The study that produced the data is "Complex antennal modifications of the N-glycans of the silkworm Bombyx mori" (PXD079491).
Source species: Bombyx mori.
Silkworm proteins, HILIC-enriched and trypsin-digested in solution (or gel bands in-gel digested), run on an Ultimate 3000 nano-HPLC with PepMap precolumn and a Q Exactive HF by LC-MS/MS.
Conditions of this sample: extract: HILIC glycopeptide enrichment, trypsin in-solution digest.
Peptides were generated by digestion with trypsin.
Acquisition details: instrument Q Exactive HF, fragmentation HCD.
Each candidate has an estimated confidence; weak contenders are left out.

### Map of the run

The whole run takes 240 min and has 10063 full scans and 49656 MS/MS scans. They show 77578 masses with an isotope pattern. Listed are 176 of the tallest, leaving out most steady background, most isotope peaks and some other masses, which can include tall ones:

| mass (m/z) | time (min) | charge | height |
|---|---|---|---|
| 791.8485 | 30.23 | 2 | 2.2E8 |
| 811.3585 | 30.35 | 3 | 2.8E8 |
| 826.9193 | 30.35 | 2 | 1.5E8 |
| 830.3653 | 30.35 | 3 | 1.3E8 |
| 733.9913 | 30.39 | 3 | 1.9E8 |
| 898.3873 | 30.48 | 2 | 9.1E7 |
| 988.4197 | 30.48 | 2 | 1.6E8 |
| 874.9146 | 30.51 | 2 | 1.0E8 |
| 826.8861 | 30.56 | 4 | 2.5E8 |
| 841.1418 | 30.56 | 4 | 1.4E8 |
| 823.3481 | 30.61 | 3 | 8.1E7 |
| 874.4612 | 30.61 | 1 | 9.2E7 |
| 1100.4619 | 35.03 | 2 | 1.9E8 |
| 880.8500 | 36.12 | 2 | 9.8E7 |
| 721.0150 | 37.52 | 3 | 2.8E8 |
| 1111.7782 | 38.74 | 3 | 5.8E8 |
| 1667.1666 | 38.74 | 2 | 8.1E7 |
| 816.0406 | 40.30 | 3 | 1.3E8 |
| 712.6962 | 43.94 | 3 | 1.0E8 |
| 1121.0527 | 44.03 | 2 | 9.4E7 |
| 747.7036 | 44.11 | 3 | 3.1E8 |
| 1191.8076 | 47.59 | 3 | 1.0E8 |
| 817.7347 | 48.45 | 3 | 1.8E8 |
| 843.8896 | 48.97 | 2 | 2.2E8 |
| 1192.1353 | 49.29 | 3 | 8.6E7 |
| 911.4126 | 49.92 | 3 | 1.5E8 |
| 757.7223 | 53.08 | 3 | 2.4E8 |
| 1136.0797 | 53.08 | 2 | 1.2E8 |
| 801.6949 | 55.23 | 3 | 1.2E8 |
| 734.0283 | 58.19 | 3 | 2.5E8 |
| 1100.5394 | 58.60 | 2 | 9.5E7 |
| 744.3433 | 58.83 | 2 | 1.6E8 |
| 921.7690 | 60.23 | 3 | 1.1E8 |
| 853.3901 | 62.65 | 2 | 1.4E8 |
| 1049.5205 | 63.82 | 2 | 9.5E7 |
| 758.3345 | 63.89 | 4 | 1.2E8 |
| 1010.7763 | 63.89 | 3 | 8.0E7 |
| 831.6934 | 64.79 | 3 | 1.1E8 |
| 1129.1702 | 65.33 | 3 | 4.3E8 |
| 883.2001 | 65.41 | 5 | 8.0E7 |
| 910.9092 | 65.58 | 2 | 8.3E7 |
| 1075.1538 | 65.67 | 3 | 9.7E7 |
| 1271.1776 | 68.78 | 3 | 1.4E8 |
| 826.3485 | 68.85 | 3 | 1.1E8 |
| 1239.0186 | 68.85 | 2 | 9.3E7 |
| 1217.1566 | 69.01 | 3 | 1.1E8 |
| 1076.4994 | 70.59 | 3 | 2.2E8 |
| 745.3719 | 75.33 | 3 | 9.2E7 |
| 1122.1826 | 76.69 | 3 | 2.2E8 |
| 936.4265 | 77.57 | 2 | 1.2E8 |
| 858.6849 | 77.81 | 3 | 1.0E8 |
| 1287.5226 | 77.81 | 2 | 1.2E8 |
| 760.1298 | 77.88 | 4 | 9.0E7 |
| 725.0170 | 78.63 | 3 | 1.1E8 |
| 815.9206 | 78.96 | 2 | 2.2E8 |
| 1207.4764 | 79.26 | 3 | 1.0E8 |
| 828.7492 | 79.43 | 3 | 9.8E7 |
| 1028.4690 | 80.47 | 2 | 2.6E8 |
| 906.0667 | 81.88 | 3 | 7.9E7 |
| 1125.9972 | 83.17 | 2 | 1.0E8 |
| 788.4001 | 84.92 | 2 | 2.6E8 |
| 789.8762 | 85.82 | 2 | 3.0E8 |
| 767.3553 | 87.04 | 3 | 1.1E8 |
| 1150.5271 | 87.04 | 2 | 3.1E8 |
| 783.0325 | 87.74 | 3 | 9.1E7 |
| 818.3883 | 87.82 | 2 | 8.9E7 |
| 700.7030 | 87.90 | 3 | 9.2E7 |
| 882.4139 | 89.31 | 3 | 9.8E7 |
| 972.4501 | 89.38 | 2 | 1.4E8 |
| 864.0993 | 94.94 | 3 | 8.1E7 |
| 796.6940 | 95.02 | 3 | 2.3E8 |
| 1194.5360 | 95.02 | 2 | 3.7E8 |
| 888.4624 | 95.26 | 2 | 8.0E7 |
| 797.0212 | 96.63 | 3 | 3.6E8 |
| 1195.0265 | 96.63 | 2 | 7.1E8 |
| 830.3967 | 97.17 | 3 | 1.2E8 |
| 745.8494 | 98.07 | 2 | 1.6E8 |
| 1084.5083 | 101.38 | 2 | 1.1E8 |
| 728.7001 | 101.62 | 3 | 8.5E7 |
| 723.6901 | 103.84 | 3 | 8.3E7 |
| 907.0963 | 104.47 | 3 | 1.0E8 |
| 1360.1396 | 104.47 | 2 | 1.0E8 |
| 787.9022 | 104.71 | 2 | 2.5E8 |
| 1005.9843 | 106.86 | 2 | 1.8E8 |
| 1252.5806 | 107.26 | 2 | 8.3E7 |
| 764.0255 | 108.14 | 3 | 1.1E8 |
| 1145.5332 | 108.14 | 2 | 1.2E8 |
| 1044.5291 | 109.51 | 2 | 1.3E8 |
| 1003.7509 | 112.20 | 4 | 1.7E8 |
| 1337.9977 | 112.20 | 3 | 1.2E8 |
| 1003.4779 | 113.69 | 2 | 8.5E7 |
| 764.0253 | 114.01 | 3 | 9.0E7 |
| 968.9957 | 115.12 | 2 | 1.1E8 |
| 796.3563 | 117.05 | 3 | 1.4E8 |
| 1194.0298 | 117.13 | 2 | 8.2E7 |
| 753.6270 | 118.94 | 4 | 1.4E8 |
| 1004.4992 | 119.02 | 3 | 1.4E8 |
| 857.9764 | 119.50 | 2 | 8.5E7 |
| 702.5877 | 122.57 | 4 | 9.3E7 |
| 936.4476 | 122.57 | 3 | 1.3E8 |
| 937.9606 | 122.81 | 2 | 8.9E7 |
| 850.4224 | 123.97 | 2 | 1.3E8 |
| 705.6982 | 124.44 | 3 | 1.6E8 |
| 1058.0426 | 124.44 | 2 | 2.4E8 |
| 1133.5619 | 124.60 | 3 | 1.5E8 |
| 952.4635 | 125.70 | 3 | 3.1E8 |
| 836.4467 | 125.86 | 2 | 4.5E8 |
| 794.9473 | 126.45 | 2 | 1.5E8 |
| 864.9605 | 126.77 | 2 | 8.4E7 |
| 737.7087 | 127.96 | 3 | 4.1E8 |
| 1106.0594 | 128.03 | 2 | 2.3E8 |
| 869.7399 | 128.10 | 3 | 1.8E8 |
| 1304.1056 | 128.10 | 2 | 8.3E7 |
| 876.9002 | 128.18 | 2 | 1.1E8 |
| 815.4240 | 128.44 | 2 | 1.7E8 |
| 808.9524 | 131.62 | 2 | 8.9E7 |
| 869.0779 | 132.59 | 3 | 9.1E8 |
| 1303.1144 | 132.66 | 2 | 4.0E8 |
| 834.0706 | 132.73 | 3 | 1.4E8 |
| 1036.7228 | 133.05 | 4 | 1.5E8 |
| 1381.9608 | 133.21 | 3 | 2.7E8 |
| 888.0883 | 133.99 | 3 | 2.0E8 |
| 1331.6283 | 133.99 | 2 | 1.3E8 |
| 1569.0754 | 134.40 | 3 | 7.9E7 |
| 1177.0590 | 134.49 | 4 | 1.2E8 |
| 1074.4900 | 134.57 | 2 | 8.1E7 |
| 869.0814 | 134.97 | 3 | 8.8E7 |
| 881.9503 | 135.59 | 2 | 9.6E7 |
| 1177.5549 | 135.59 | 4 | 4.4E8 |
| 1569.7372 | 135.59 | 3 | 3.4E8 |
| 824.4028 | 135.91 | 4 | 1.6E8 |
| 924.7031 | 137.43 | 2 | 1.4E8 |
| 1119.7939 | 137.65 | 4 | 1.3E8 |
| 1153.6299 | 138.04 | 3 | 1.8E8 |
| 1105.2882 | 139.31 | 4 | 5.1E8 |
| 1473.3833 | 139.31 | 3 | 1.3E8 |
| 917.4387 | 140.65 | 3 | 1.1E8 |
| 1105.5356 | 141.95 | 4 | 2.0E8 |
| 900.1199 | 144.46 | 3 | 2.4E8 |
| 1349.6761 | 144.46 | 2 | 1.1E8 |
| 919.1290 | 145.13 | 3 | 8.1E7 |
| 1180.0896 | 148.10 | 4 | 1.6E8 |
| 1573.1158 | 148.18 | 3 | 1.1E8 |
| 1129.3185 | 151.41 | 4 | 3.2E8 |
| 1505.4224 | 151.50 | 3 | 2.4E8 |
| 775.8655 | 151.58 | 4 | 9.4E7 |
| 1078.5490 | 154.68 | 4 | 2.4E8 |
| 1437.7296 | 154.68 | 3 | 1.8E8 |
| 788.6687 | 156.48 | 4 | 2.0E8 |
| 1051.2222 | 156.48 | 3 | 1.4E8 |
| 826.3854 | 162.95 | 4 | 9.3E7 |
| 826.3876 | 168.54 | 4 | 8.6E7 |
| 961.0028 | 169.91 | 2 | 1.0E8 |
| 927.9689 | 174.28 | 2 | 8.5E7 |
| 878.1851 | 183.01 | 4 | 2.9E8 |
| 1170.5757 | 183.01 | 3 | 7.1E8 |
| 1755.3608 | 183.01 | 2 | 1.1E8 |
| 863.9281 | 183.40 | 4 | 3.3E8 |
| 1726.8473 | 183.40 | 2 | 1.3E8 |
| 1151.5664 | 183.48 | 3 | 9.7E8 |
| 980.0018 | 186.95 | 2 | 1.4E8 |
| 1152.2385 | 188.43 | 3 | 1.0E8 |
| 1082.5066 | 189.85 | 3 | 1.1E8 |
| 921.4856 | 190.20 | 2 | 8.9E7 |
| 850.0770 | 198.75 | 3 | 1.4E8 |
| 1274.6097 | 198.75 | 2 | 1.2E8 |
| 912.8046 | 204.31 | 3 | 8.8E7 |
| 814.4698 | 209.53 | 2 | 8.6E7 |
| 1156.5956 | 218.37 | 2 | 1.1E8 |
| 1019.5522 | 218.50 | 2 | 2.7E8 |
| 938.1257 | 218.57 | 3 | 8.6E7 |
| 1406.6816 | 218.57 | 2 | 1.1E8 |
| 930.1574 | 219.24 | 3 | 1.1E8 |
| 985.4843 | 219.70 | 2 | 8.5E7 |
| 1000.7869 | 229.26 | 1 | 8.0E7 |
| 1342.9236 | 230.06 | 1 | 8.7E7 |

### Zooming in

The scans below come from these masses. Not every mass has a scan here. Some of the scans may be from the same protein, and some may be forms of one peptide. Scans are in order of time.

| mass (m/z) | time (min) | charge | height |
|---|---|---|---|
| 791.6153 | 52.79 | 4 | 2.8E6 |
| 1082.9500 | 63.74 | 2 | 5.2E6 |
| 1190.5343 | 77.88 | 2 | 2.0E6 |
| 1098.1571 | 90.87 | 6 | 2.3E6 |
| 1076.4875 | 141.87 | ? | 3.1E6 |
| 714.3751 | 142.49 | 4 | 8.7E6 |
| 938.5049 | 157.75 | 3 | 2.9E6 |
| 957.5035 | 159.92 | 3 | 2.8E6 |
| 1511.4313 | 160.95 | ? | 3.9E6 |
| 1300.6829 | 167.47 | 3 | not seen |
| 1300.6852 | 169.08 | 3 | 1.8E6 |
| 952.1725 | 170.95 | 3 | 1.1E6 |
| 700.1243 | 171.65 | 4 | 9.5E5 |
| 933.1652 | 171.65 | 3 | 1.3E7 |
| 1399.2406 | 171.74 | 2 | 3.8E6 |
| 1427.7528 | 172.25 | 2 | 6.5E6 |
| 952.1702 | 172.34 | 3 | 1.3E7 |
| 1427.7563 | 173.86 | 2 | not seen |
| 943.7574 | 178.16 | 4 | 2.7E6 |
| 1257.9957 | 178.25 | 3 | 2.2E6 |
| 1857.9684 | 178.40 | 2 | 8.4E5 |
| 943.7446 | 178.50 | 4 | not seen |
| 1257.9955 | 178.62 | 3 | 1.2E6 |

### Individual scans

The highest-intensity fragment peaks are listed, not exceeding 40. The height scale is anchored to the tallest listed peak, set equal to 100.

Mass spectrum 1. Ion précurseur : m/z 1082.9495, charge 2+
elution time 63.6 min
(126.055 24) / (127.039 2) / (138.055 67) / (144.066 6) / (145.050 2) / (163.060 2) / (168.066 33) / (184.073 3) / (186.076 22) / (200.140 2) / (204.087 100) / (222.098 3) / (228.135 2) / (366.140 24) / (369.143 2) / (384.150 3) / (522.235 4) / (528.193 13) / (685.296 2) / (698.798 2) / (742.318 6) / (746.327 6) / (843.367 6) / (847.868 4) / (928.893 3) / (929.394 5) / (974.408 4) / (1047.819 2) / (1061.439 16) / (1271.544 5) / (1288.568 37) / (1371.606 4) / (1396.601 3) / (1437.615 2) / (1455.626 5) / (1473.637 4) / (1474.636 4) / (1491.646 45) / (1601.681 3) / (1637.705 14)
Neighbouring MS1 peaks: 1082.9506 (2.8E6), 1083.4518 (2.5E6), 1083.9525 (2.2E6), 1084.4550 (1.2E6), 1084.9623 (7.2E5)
Fragment ions: 522.24 y4 | 685.30 y5 +Y | 742.32 y6 +G | 843.37 y7 +T | 974.41 y8 +M | 1061.44 y9 +S | 228.14 b2 +NI | 200.14 a2 | 138.06 ox HexNAc fragment | 144.07 ox HexNAc fragment | 168.07 ox HexNAc-2H2O | 186.08 ox HexNAc-H2O | 204.09 ox HexNAc | 366.14 ox HexHexNAc | 528.19 ox Hex2HexNAc | 746.33 Y1^2 | 847.87 Y2^2 | 928.89 Y3^2 | 1288.57 Y0 | 1491.65 Y1 | 1637.71 Y1+Fuc | 929.39 Y3^2 isotope
Best match: NISMTGYNTC(+57.02)K and an N-glycan of composition HexNAc2Hex2Fuc1 (+876.322 Da), position not fixed by the fragments - 90%

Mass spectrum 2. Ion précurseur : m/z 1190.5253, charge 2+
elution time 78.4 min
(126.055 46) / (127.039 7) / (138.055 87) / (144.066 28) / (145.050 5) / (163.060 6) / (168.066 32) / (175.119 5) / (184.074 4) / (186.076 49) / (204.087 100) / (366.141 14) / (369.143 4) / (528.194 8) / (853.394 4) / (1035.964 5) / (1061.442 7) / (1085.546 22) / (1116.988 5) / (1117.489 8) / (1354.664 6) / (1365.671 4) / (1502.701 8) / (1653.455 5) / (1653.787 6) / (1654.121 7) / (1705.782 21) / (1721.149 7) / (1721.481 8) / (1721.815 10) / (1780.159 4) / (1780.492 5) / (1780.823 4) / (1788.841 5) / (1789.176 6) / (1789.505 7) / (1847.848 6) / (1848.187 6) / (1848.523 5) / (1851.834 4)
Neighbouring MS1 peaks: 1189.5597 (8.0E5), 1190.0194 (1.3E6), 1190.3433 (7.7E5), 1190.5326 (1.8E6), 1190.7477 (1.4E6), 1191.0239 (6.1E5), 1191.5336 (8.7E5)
Fragment ions: no assignments
Best match: unknown

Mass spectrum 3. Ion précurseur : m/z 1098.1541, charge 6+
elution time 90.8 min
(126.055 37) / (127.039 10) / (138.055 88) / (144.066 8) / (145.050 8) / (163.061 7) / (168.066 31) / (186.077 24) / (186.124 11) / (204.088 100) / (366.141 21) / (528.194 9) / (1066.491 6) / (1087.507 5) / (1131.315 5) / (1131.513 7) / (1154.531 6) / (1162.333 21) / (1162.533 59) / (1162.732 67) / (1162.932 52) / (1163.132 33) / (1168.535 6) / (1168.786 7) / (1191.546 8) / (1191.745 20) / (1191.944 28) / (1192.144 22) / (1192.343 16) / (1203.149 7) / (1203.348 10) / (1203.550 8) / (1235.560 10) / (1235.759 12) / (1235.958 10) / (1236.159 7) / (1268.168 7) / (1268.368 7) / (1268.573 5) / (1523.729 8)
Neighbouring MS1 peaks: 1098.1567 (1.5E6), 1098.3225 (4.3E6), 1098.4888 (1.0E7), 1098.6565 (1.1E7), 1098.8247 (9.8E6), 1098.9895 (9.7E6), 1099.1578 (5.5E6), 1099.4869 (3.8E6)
Fragment ions: no assignments
Best match: no reliable match

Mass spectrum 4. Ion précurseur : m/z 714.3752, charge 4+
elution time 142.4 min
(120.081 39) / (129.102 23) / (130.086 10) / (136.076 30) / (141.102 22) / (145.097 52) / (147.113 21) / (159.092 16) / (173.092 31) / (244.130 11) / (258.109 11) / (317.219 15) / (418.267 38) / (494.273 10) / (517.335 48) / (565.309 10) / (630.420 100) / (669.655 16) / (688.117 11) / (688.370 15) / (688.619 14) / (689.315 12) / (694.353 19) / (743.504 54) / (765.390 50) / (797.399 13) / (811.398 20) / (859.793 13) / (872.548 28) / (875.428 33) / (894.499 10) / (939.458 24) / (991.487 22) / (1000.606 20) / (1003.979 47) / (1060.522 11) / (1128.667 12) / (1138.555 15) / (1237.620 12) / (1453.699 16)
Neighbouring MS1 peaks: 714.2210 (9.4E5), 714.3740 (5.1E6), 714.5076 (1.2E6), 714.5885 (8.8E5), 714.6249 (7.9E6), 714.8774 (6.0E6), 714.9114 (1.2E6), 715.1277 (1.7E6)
Fragment ions: 147.11 y1 +K | 317.22 y3 +GI | 418.27 y4 +T | 517.34 y5 +V | 630.42 y6 +L | 743.50 y7 +I | 872.55 y8 +E | 1000.61 y9 +Q | 129.10 y1-18 | 130.09 y1-17 | 258.11 ADA internal | 120.08 immonium F
Best match: FAPIHADAPPFVEM(+15.99)SVEQEILVTGIK - 90%

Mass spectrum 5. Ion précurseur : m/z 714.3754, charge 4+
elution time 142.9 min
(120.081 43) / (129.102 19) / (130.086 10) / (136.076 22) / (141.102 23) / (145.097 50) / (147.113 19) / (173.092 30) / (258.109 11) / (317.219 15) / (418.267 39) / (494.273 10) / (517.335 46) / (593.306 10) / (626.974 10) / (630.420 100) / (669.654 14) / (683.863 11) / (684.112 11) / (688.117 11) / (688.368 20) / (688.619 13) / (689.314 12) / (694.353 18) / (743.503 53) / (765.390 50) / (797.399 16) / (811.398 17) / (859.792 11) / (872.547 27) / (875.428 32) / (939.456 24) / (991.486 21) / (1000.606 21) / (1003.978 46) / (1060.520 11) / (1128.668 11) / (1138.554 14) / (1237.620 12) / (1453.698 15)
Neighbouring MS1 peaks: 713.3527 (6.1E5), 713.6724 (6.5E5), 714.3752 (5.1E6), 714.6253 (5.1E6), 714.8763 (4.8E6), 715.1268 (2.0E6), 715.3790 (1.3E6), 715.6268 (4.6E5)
The same precursor as scan 4. Shared peaks include that scan's y1, y3, y4, y5, y6, y7, y8 and y9.
Fragment ions: 147.11 y1 +K | 317.22 y3 +GI | 418.27 y4 +T | 517.34 y5 +V | 630.42 y6 +L | 743.50 y7 +I | 872.55 y8 +E | 1000.61 y9 +Q | 129.10 y1-18 | 130.09 y1-17 | 258.11 ADA internal | 120.08 immonium F
Best match: FAPIHADAPPFVEM(+15.99)SVEQEILVTGIK - 90%

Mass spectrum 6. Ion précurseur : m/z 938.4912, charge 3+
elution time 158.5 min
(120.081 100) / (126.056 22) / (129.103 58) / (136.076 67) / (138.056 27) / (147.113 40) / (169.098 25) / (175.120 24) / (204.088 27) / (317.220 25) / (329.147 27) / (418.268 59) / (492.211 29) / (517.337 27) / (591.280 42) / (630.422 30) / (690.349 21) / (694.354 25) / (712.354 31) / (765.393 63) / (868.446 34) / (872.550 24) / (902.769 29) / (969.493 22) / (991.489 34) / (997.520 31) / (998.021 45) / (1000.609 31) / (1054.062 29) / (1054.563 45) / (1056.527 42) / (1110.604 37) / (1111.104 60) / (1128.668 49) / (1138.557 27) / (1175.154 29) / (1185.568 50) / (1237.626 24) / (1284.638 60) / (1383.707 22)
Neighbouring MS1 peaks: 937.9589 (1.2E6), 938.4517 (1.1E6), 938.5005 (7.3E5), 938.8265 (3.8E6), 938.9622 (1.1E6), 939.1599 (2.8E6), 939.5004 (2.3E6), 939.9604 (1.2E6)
Fragment ions: 147.11 y1 +K | 317.22 y3 +GI | 418.27 y4 +T | 517.34 y5 +V | 630.42 y6 +L | 872.55 y8 +EI | 1000.61 y9 +Q | 1128.67 y10 +Q | 694.35 b7 | 765.39 b8 +A | 991.49 b10 +PE | 1138.56 b11 +F | 1237.63 b12 +V | 129.10 y1-18 | 120.08 immonium F
Best match: TAAIHAEAPEFVDM(+15.99)SVQQEILVTGIK - 99%

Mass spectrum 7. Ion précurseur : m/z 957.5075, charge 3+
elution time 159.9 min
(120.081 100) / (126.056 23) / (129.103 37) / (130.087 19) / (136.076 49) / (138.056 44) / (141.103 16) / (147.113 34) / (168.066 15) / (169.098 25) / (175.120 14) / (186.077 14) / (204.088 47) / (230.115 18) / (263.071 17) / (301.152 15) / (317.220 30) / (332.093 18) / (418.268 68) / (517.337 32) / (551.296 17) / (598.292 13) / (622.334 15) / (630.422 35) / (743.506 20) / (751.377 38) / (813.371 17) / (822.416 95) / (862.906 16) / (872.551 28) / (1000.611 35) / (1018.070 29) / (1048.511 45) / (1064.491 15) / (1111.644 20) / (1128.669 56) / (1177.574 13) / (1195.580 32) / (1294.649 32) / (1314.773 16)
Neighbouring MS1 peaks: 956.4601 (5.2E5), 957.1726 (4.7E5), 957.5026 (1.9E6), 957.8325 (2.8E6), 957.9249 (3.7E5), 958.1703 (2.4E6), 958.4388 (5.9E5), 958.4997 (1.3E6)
Fragment ions: 147.11 y1 +K | 317.22 y3 +GI | 418.27 y4 +T | 517.34 y5 +V | 630.42 y6 +L | 743.51 y7 +I | 872.55 y8 +E | 1000.61 y9 +Q | 1128.67 y10 +Q | 1314.77 y12 +SV | 230.12 b2 +(+57.02)-TA | 301.15 b3 +A | 551.30 b5 +IH | 622.33 b6 +A | 751.38 b7 +E | 822.42 b8 +A | 1048.51 b10 +PE | 1195.58 b11 +F | 598.29 b11^2 | 1294.65 b12 +V | 1064.49 b19^2 | 1177.57 b21^2 +IL | 129.10 y1-18 | 130.09 y1-17 | 1111.64 y10-17 | 813.37 b15-18^2 | 862.91 b16-18^2 | 141.10 AP-28 internal | 169.10 AP internal | 263.07 DM(+15.99) internal | 120.08 immonium F
Best match: (+57.02)-TAAIHAEAPEFVDM(+15.99)SVQQEILVTGIK - 45%; else anything else - 55%

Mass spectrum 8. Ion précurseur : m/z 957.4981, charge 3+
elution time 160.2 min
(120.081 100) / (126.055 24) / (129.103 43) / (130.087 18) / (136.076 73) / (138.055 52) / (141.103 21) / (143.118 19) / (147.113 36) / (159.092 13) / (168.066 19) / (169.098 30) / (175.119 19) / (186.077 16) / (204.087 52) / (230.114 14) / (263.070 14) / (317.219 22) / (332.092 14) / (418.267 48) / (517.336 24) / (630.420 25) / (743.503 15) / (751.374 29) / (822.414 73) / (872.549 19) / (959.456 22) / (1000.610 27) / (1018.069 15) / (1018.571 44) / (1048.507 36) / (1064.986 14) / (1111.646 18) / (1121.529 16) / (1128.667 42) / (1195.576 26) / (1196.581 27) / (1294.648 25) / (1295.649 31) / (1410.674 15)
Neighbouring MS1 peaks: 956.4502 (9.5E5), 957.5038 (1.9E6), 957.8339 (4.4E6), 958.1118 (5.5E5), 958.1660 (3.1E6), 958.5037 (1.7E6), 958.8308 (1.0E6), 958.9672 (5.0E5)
Fragment ions: 147.11 y1 +K | 317.22 y3 +GI | 418.27 y4 +T | 517.34 y5 +V | 630.42 y6 +L | 743.50 y7 +I | 872.55 y8 +E | 1000.61 y9 +Q | 1128.67 y10 +Q | 230.11 b2 +(+57.02)-TA | 751.37 b7 | 822.41 b8 +A | 1048.51 b10 +PE | 1195.58 b11 +F | 1294.65 b12 +V | 129.10 y1-18 | 130.09 y1-17 | 1111.65 y10-17 | 141.10 AP-28 internal | 169.10 AP internal | 263.07 DM(+15.99) internal | 120.08 immonium F | 1196.58 b11 isotope | 1295.65 b12 isotope
Best match: (+57.02)-TAAIHAEAPEFVDM(+15.99)SVQQEILVTGIK - 20%; else TAAIH(+57.02)AEAPEFVDM(+15.99)SVQQEILVTGIK - 10%; else anything else - 70%
These differ only in where the modification sits.

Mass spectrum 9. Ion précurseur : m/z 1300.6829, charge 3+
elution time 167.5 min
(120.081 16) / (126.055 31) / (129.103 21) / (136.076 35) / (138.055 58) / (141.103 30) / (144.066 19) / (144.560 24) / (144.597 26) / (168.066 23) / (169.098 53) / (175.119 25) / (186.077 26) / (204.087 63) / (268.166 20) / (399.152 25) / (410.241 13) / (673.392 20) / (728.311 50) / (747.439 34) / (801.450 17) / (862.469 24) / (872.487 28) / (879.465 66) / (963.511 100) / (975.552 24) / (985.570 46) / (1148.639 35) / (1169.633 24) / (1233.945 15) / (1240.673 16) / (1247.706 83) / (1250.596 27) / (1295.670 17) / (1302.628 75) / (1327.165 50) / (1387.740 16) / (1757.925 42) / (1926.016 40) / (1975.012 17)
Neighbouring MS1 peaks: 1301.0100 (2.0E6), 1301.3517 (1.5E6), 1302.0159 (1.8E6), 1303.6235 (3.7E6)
Fragment ions: 175.12 y1 +R | 747.44 y7 | 862.47 y8 +D | 975.55 y9 +L | 1169.63 y10 +H(+57.02) | 1240.67 y11 +A | 1387.74 y12 +F | 1757.93 y16 | 879.47 y16^2 | 1926.02 y18 +PA | 963.51 y18^2 | 1327.17 y25^2 | 673.39 b7 | 801.45 b8 +Q | 872.49 b9 +A | 985.57 b10 +I | 1148.64 b11 +Y | 1247.71 b12 +V | 1975.01 b19 | 169.10 b2-17 | 268.17 VPA internal | 399.15 PADD internal | 120.08 immonium F | 136.08 immonium Y
Best match: KGSITSVQAIYVPADDLTDPAPATTFAH(+57.02)LDATTVLSR - 40%; else anything else - 60%

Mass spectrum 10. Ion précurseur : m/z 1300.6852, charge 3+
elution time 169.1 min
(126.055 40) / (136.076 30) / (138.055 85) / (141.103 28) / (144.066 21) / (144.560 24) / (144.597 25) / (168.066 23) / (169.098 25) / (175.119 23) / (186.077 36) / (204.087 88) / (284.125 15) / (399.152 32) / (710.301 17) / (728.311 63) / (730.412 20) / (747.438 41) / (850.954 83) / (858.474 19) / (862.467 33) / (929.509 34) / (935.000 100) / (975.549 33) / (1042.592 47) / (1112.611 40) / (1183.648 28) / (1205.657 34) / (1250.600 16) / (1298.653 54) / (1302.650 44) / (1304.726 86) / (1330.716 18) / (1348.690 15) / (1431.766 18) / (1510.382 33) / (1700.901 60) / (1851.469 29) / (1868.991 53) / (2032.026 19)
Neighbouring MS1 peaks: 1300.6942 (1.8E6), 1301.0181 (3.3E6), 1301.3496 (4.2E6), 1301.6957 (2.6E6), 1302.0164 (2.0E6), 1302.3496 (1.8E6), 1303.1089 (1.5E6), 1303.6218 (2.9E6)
Fragment ions: 175.12 y1 +R | 747.44 y7 | 862.47 y8 +D | 975.55 y9 +L | 1112.61 y10 +H | 1183.65 y11 +A | 1330.72 y12 +F | 1431.77 y13 +T | 1700.90 y16 +PAT | 850.95 y16^2 | 1868.99 y18 +PA | 935.00 y18^2 | 1298.65 y25^2 | 730.41 b7 | 858.47 b8 +Q | 929.51 b9 +A | 1042.59 b10 +I | 1205.66 b11 +Y | 1304.73 b12 +V | 2032.03 b19 | 141.10 PA-28 internal | 169.10 PA internal | 284.13 PAD internal | 399.15 PADD internal | 136.08 immonium Y
Best match: (+57.02)-KGSITSVQAIYVPADDLTDPAPATTFAHLDATTVLSR - 30%; else anything else - 70%

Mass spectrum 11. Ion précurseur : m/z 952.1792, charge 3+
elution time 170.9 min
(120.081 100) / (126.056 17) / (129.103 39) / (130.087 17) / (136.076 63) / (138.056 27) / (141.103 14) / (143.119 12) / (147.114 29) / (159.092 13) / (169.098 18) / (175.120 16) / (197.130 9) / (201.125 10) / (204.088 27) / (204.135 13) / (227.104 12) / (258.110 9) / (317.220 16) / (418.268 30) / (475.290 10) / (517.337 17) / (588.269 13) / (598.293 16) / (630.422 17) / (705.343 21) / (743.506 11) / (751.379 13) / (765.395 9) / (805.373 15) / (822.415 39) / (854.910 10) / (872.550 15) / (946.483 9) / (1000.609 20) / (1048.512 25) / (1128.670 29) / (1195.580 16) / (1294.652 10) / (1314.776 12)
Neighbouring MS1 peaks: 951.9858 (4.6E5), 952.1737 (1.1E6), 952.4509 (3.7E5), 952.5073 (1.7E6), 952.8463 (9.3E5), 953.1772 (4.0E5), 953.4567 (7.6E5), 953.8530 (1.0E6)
Same neutral mass as scan 5, in a different charge state, but 28 min later. Recurring here: that scan's y1, y3, y4, y5, y6, y7, y8 and y9.
Fragment ions: 147.11 y1 +K | 317.22 y3 +GI | 418.27 y4 +T | 517.34 y5 +V | 630.42 y6 +L | 743.51 y7 +I | 872.55 y8 +E | 1000.61 y9 +Q | 129.10 y1-18 | 130.09 y1-17 | 201.13 y4-17^2 | 946.48 precursor-17^3 | 258.11 ADA internal | 120.08 immonium F
Best match: FAPIHADAPPFVEM(+15.99)SVEQEILVTGIK - 90%

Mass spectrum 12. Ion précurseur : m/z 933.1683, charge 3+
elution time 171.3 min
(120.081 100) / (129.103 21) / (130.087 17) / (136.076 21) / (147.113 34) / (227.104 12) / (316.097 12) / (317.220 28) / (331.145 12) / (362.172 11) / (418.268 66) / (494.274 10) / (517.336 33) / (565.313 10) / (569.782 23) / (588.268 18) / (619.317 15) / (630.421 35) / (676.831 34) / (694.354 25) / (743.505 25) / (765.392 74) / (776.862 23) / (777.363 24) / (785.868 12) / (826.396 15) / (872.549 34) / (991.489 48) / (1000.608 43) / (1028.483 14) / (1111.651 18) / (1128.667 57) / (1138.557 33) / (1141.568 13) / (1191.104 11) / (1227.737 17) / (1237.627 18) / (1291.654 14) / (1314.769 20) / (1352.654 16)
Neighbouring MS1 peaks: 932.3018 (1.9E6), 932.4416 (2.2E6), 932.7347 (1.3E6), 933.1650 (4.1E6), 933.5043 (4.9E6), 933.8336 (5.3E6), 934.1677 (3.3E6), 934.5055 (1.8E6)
Relative to scan 6, the neutral mass is about 15.97 Da lighter. Recurring here: that scan's y1, y3, y4, y5, y6, y8, y9 and y10.
Fragment ions: 147.11 y1 +K | 317.22 y3 +GI | 418.27 y4 +T | 517.34 y5 +V | 630.42 y6 +L | 743.51 y7 +I | 872.55 y8 +E | 1000.61 y9 +Q | 1128.67 y10 +Q | 1227.74 y11 +V | 1314.77 y12 +S | 494.27 b5 | 565.31 b6 +A | 694.35 b7 +E | 765.39 b8 +A | 991.49 b10 +PE | 1138.56 b11 +F | 569.78 b11^2 | 1237.63 b12 +V | 619.32 b12^2 | 1352.65 b13 +D | 676.83 b13^2 | 785.87 b15^2 +MS | 129.10 y1-18 | 130.09 y1-17 | 776.86 b15-18^2 | 826.40 b16-18^2 | 227.10 PE internal | 362.17 FVD internal | 588.27 PEFVD internal | 120.08 immonium F | 777.36 b15-18^2 isotope
Best match: TAAIHAEAPEFVDMSVQQEILVTGIK - 99%

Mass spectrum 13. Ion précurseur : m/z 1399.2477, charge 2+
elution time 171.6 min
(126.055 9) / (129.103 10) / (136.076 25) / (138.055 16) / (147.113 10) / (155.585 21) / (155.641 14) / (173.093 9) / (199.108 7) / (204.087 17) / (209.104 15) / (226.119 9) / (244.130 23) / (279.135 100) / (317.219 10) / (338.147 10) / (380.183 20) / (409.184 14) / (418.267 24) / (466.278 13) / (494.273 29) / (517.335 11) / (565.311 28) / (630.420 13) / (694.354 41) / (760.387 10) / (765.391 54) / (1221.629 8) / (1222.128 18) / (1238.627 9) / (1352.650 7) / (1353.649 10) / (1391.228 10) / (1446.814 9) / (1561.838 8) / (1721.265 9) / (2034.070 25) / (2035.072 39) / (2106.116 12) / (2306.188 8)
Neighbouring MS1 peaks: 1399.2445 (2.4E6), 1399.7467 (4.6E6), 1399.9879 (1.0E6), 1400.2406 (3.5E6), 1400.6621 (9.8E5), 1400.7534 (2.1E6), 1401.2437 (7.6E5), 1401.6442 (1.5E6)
The same neutral mass as scan 12, in a different charge state and at about the same time. Recurring here: that scan's b7, b8, b13, y1, y3, y4, y5 and y6.
Fragment ions: 147.11 y1 +K | 317.22 y3 +GI | 418.27 y4 +T | 517.34 y5 +V | 630.42 y6 +L | 173.09 b2 +TA | 244.13 b3 +A | 494.27 b5 +IH | 565.31 b6 +A | 694.35 b7 +E | 765.39 b8 +A | 1352.65 b13 | 129.10 y1-18 | 226.12 b3-18 | 466.28 a5 | 338.15 HAE internal | 409.18 HAEA internal | 1353.65 b13 isotope
Best match: TAAIHAEAPEFVDMSVQQEILVTGIK - 90%

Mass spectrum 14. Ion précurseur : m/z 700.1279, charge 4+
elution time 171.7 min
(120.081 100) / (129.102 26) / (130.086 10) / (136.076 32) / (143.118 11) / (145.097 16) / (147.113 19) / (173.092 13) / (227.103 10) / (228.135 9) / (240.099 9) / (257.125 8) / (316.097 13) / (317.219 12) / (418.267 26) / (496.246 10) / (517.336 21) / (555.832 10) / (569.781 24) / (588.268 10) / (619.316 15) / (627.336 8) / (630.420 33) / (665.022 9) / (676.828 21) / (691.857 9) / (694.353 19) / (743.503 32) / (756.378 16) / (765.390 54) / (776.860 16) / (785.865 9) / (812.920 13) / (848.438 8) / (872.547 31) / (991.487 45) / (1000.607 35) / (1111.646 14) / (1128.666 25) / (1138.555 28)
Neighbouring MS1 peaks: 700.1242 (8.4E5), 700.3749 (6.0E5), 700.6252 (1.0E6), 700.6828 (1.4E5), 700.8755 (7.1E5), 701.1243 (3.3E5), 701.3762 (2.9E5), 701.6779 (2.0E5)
Same neutral mass as scan 12, at another charge and at about the same time. The peaks in common include scan 12's y3, y4, y5, y6, y7, y8, y9 and y10.
Fragment ions: 147.11 y1 +K | 317.22 y3 +GI | 418.27 y4 +T | 517.34 y5 +V | 630.42 y6 +L | 743.50 y7 +I | 872.55 y8 +E | 1000.61 y9 +Q | 1128.67 y10 +Q | 173.09 b2 +TA | 694.35 b7 | 765.39 b8 +A | 991.49 b10 +PE | 496.25 b10^2 | 1138.56 b11 +F | 569.78 b11^2 | 619.32 b12^2 +V | 676.83 b13^2 +D | 785.87 b15^2 +MS | 129.10 y1-18 | 130.09 y1-17 | 1111.65 y10-17 | 555.83 y10-18^2 | 776.86 b15-18^2 | 145.10 a2 | 227.10 PE internal | 228.14 VQ internal | 257.13 QQ internal | 588.27 PEFVD internal | 120.08 immonium F
Best match: TAAIHAEAPEFVDMSVQQEILVTGIK - 99%

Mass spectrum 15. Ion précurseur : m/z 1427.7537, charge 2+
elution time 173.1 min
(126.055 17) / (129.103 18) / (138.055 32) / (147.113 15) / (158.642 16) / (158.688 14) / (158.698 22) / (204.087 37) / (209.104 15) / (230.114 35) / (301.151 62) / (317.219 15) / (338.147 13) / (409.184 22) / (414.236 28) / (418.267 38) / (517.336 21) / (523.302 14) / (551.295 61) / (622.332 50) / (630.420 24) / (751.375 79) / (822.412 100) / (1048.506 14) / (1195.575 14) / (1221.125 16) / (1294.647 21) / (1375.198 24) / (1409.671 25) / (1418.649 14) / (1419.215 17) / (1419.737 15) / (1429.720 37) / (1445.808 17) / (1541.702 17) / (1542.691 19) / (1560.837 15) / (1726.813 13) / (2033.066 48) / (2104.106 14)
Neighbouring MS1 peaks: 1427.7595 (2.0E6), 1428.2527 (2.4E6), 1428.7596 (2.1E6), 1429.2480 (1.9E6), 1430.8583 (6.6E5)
Same neutral mass as scan 5, in a different charge state, but 30 min later. The peaks in common include that scan's y1, y3, y4, y5 and y6.
Fragment ions: 147.11 y1 +K | 317.22 y3 +GI | 418.27 y4 +T | 517.34 y5 +V | 630.42 y6 +L | 129.10 y1-18
Best match: FAPIHADAPPFVEM(+15.99)SVEQEILVTGIK - 60%; else anything else - 40%

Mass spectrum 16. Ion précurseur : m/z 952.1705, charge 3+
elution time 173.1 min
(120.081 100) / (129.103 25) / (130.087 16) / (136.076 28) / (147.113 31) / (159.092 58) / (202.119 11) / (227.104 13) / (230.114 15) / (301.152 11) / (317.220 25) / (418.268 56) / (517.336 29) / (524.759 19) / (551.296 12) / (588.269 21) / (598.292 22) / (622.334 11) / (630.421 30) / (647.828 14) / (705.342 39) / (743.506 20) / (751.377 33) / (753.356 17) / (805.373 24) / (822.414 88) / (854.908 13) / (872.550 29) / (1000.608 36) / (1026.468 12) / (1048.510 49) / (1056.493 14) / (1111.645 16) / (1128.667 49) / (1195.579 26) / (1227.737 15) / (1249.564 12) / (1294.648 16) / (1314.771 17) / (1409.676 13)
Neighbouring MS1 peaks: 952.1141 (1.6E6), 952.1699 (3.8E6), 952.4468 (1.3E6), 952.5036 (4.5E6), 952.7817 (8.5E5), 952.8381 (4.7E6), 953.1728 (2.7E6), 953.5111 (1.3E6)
Same neutral mass as scan 5, in a different charge state, but 30 min later. Recurring here: scan 5's y1, y3, y4, y5, y6, y7, y8 and y9.
Fragment ions: 147.11 y1 +K | 317.22 y3 +GI | 418.27 y4 +T | 517.34 y5 +V | 630.42 y6 +L | 743.51 y7 +I | 872.55 y8 +E | 1000.61 y9 +Q | 1056.49 b19^2 | 129.10 y1-18 | 130.09 y1-17 | 1111.65 y10-18 | 120.08 immonium F
Best match: FAPIHADAPPFVEM(+15.99)SVEQEILVTGIK - 90%

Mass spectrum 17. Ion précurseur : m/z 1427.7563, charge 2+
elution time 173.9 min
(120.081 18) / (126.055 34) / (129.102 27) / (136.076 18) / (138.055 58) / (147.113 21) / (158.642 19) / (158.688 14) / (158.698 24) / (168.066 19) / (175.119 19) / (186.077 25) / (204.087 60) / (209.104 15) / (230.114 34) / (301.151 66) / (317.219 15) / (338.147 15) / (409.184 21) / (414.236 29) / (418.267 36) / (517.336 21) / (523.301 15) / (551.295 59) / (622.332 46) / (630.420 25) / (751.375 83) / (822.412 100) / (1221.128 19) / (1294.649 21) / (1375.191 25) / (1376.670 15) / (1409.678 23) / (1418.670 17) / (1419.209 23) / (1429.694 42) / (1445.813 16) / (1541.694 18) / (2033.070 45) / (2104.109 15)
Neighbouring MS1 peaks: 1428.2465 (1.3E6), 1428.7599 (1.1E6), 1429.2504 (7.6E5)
Same neutral mass as scan 16, at another charge. The peaks in common include scan 16's y1, y3, y4, y5 and y6.
Fragment ions: 147.11 y1 +K | 317.22 y3 +GI | 418.27 y4 +T | 517.34 y5 +V | 630.42 y6 +L | 129.10 y1-18 | 120.08 immonium F
Best match: FAPIHADAPPFVEM(+15.99)SVEQEILVTGIK - 60%; else anything else - 40%

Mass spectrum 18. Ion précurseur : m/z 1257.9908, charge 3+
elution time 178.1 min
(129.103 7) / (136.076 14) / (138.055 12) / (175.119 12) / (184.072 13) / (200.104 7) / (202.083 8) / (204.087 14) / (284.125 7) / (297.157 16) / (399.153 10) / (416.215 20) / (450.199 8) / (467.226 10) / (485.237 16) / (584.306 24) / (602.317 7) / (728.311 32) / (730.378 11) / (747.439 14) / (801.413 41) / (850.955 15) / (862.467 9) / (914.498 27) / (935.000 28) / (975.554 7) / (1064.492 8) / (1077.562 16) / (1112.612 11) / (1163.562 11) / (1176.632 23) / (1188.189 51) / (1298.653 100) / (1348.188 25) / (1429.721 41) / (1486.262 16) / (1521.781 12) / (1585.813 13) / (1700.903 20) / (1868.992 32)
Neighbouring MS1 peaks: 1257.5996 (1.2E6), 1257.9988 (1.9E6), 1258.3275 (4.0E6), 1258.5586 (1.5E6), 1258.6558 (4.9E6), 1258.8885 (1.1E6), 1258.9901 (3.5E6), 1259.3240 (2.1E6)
Fragment ions: 175.12 y1 +R | 747.44 y7 | 862.47 y8 +D | 975.55 y9 +L | 1112.61 y10 +H | 1700.90 y16 | 850.96 y16^2 | 1868.99 y18 +PA | 935.00 y18^2 | 1298.65 y25^2 | 1348.19 y26^2 +V | 1429.72 y27^2 +Y | 914.50 b10 | 1077.56 b11 +Y | 1176.63 b12 +V | 200.10 QA internal | 284.13 PAD internal | 399.15 PADD internal | 416.22 TSVQ internal | 136.08 immonium Y
Best match: AGSITSVQAVYVPADDLTDPAPATTFAHLDATTVLSR - 90%

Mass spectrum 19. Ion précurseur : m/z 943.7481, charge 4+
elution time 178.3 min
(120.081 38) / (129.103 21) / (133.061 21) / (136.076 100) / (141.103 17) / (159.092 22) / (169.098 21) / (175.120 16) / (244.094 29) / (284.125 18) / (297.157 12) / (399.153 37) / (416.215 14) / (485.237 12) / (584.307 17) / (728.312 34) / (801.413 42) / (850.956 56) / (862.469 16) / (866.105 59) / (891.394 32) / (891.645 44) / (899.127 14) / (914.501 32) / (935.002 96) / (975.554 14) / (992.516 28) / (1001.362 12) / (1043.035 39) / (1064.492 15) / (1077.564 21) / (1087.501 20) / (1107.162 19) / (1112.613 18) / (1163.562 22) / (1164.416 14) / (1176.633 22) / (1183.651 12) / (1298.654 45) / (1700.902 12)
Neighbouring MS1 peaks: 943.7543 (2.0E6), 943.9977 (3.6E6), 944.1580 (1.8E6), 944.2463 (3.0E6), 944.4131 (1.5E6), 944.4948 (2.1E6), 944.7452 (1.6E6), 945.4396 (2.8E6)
Same neutral mass as scan 18, in a different charge state and at about the same time. Recurring here: that scan's y1, y8, y9, y10, y16, y16^2, y18^2 and y25^2.
Fragment ions: 175.12 y1 +R | 862.47 y8 | 975.55 y9 +L | 1112.61 y10 +H | 1183.65 y11 +A | 1700.90 y16 | 850.96 y16^2 | 935.00 y18^2 +PA | 992.52 y19^2 +D | 1043.04 y20^2 +T | 1298.65 y25^2 | 866.11 y25^3 | 899.13 y26^3 +V | 914.50 b10 | 1077.56 b11 +Y | 1176.63 b12 +V | 141.10 PA-28 internal | 169.10 PA internal | 284.13 PAD internal | 399.15 PADD internal | 416.22 TSVQ internal | 120.08 immonium F | 136.08 immonium Y
Best match: AGSITSVQAVYVPADDLTDPAPATTFAHLDATTVLSR - 90%

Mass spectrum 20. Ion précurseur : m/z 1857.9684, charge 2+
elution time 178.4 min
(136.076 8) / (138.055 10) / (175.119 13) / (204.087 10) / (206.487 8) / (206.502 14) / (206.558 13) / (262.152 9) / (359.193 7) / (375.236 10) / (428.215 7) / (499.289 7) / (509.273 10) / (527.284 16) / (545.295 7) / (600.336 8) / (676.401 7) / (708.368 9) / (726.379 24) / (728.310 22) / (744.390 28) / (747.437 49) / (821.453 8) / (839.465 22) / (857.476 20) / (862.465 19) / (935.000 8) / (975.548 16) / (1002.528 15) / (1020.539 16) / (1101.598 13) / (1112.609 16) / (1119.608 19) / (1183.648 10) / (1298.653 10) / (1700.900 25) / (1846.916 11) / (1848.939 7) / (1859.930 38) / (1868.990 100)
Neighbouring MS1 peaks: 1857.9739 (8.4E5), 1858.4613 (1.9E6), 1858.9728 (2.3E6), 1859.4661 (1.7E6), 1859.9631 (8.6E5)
Fragment ions: 175.12 y1 +R | 262.15 y2 +S | 375.24 y3 +L | 676.40 y6 +TTV | 747.44 y7 +A | 862.47 y8 +D | 975.55 y9 +L | 1112.61 y10 +H | 1183.65 y11 +A | 1700.90 y16 | 1868.99 y18 +PA | 935.00 y18^2 | 1298.65 y25^2 | 359.19 b4 | 545.30 b6 +SV | 744.39 b8 +QA | 857.48 b9 +I | 1020.54 b10 +Y | 1119.61 b11 +V | 1846.92 b18 | 428.22 b5-18 | 527.28 b6-18 | 726.38 b8-18 | 839.47 b9-18 | 1002.53 b10-18 | 1101.60 b11-18 | 1848.94 precursor-18^2 | 136.08 immonium Y
Best match: GSITSVQAIYVPADDLTDPAPATTFAHLDATTVLSR - 90%

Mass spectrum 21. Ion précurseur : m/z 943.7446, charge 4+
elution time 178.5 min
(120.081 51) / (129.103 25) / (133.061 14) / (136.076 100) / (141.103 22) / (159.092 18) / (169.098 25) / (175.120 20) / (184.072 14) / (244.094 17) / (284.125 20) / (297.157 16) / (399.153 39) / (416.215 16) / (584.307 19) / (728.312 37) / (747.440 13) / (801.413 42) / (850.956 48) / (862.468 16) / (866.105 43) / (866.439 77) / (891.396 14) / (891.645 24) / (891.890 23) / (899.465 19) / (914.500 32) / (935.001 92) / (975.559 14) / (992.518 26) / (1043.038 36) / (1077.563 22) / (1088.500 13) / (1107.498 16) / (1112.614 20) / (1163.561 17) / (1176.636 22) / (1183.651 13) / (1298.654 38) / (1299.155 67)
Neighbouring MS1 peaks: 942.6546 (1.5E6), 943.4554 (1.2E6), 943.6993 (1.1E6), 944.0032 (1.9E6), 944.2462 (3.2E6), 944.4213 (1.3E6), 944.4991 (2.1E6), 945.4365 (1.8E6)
Same neutral mass as scan 18, in a different charge state and at about the same time. Recurring here: that scan's y1, y7, y8, y9, y10, y16^2, y18^2 and y25^2.
Fragment ions: 175.12 y1 +R | 747.44 y7 | 862.47 y8 +D | 975.56 y9 +L | 1112.61 y10 +H | 1183.65 y11 +A | 850.96 y16^2 | 935.00 y18^2 +PA | 992.52 y19^2 +D | 1043.04 y20^2 +T | 1298.65 y25^2 | 866.11 y25^3 | 914.50 b10 | 1077.56 b11 +Y | 1176.64 b12 +V | 141.10 PA-28 internal | 169.10 PA internal | 284.13 PAD internal | 399.15 PADD internal | 416.22 TSVQ internal | 120.08 immonium F | 136.08 immonium Y | 866.44 y25^3 isotope | 1299.16 y25^2 isotope
Best match: AGSITSVQAVYVPADDLTDPAPATTFAHLDATTVLSR - 90%

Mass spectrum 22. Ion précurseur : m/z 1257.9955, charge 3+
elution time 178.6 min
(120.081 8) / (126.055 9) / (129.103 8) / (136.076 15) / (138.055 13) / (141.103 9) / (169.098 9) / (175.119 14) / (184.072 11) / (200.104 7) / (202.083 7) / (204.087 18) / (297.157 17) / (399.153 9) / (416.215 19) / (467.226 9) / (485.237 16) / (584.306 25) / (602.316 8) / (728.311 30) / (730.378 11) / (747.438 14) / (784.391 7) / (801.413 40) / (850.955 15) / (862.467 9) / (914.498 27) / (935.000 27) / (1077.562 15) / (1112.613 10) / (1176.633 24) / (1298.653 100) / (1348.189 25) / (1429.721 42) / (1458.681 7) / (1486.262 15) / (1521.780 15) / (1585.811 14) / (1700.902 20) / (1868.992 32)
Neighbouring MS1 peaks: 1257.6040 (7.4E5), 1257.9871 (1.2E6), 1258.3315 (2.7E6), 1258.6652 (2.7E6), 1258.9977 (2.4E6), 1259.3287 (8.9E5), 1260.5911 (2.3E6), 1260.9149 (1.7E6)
Same neutral mass as scan 19, at another charge and at about the same time. The peaks in common include scan 19's b12, y1, y8, y10, y16, y16^2, y18^2 and y25^2.
Fragment ions: 175.12 y1 +R | 747.44 y7 | 862.47 y8 +D | 1112.61 y10 +HL | 1700.90 y16 | 850.96 y16^2 | 1868.99 y18 +PA | 935.00 y18^2 | 1298.65 y25^2 | 1348.19 y26^2 +V | 1429.72 y27^2 +Y | 914.50 b10 | 1077.56 b11 +Y | 1176.63 b12 +V | 141.10 PA-28 internal | 169.10 PA internal | 200.10 QA internal | 399.15 PADD internal | 416.22 TSVQ internal | 120.08 immonium F | 136.08 immonium Y
Best match: AGSITSVQAVYVPADDLTDPAPATTFAHLDATTVLSR - 90%

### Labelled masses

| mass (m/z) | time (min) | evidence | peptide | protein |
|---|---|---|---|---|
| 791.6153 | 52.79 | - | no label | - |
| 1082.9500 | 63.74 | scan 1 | NISMTGYNTC(+57.02)K and an N-glycan of composition HexNAc2Hex2Fuc1 (+876.322 Da), position not fixed by the fragments | Juvenile hormone binding protein (A0A8R2AFW6) |
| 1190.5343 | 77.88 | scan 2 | no label | - |
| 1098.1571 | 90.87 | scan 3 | no label | - |
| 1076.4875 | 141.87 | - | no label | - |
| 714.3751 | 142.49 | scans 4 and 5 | FAPIHADAPPFVEM(+15.99)SVEQEILVTGIK | a variant or close relative of ATP synthase subunit beta (Q1HPT1) |
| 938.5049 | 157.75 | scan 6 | TAAIHAEAPEFVDM(+15.99)SVQQEILVTGIK | ATP synthase subunit beta (Q1HPT1) |
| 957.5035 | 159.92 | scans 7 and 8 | (+57.02)-TAAIHAEAPEFVDM(+15.99)SVQQEILVTGIK (only a guess) | ATP synthase subunit beta (Q1HPT1), if the peptide is right |
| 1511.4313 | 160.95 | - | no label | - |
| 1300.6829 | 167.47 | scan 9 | KGSITSVQAIYVPADDLTDPAPATTFAH(+57.02)LDATTVLSR (only a guess) | ATP synthase subunit beta (Q1HPT1), if the peptide is right |
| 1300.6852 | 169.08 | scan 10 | (+57.02)-KGSITSVQAIYVPADDLTDPAPATTFAHLDATTVLSR (only a guess) | ATP synthase subunit beta (Q1HPT1), if the peptide is right |
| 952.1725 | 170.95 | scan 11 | FAPIHADAPPFVEM(+15.99)SVEQEILVTGIK | a variant or close relative of ATP synthase subunit beta (Q1HPT1) |
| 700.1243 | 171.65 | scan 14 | TAAIHAEAPEFVDMSVQQEILVTGIK | ATP synthase subunit beta (Q1HPT1) |
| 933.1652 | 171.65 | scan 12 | TAAIHAEAPEFVDMSVQQEILVTGIK | ATP synthase subunit beta (Q1HPT1) |
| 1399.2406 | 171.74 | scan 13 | TAAIHAEAPEFVDMSVQQEILVTGIK | ATP synthase subunit beta (Q1HPT1) |
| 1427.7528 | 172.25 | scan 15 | FAPIHADAPPFVEM(+15.99)SVEQEILVTGIK (uncertain) | a variant or close relative of ATP synthase subunit beta (Q1HPT1), if the peptide is right |
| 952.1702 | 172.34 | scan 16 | FAPIHADAPPFVEM(+15.99)SVEQEILVTGIK | a variant or close relative of ATP synthase subunit beta (Q1HPT1) |
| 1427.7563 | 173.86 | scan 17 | FAPIHADAPPFVEM(+15.99)SVEQEILVTGIK (uncertain) | a variant or close relative of ATP synthase subunit beta (Q1HPT1), if the peptide is right |
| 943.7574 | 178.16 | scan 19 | AGSITSVQAVYVPADDLTDPAPATTFAHLDATTVLSR | a variant or close relative of ATP synthase subunit beta (Q1HPT1) |
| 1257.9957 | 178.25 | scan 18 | AGSITSVQAVYVPADDLTDPAPATTFAHLDATTVLSR | a variant or close relative of ATP synthase subunit beta (Q1HPT1) |
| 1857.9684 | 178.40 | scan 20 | GSITSVQAIYVPADDLTDPAPATTFAHLDATTVLSR | ATP synthase subunit beta (Q1HPT1) |
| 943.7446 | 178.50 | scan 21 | AGSITSVQAVYVPADDLTDPAPATTFAHLDATTVLSR | a variant or close relative of ATP synthase subunit beta (Q1HPT1) |
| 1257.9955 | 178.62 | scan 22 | AGSITSVQAVYVPADDLTDPAPATTFAHLDATTVLSR | a variant or close relative of ATP synthase subunit beta (Q1HPT1) |

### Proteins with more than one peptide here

- Scans 4, 5, 6, 11, 12, 13, 14, 16, 18, 19, 20, 21 and 22: 4 peptides of ATP synthase subunit beta (Q1HPT1) or of its close relatives. Scans 7, 8, 9, 10, 15 and 17 may belong here too.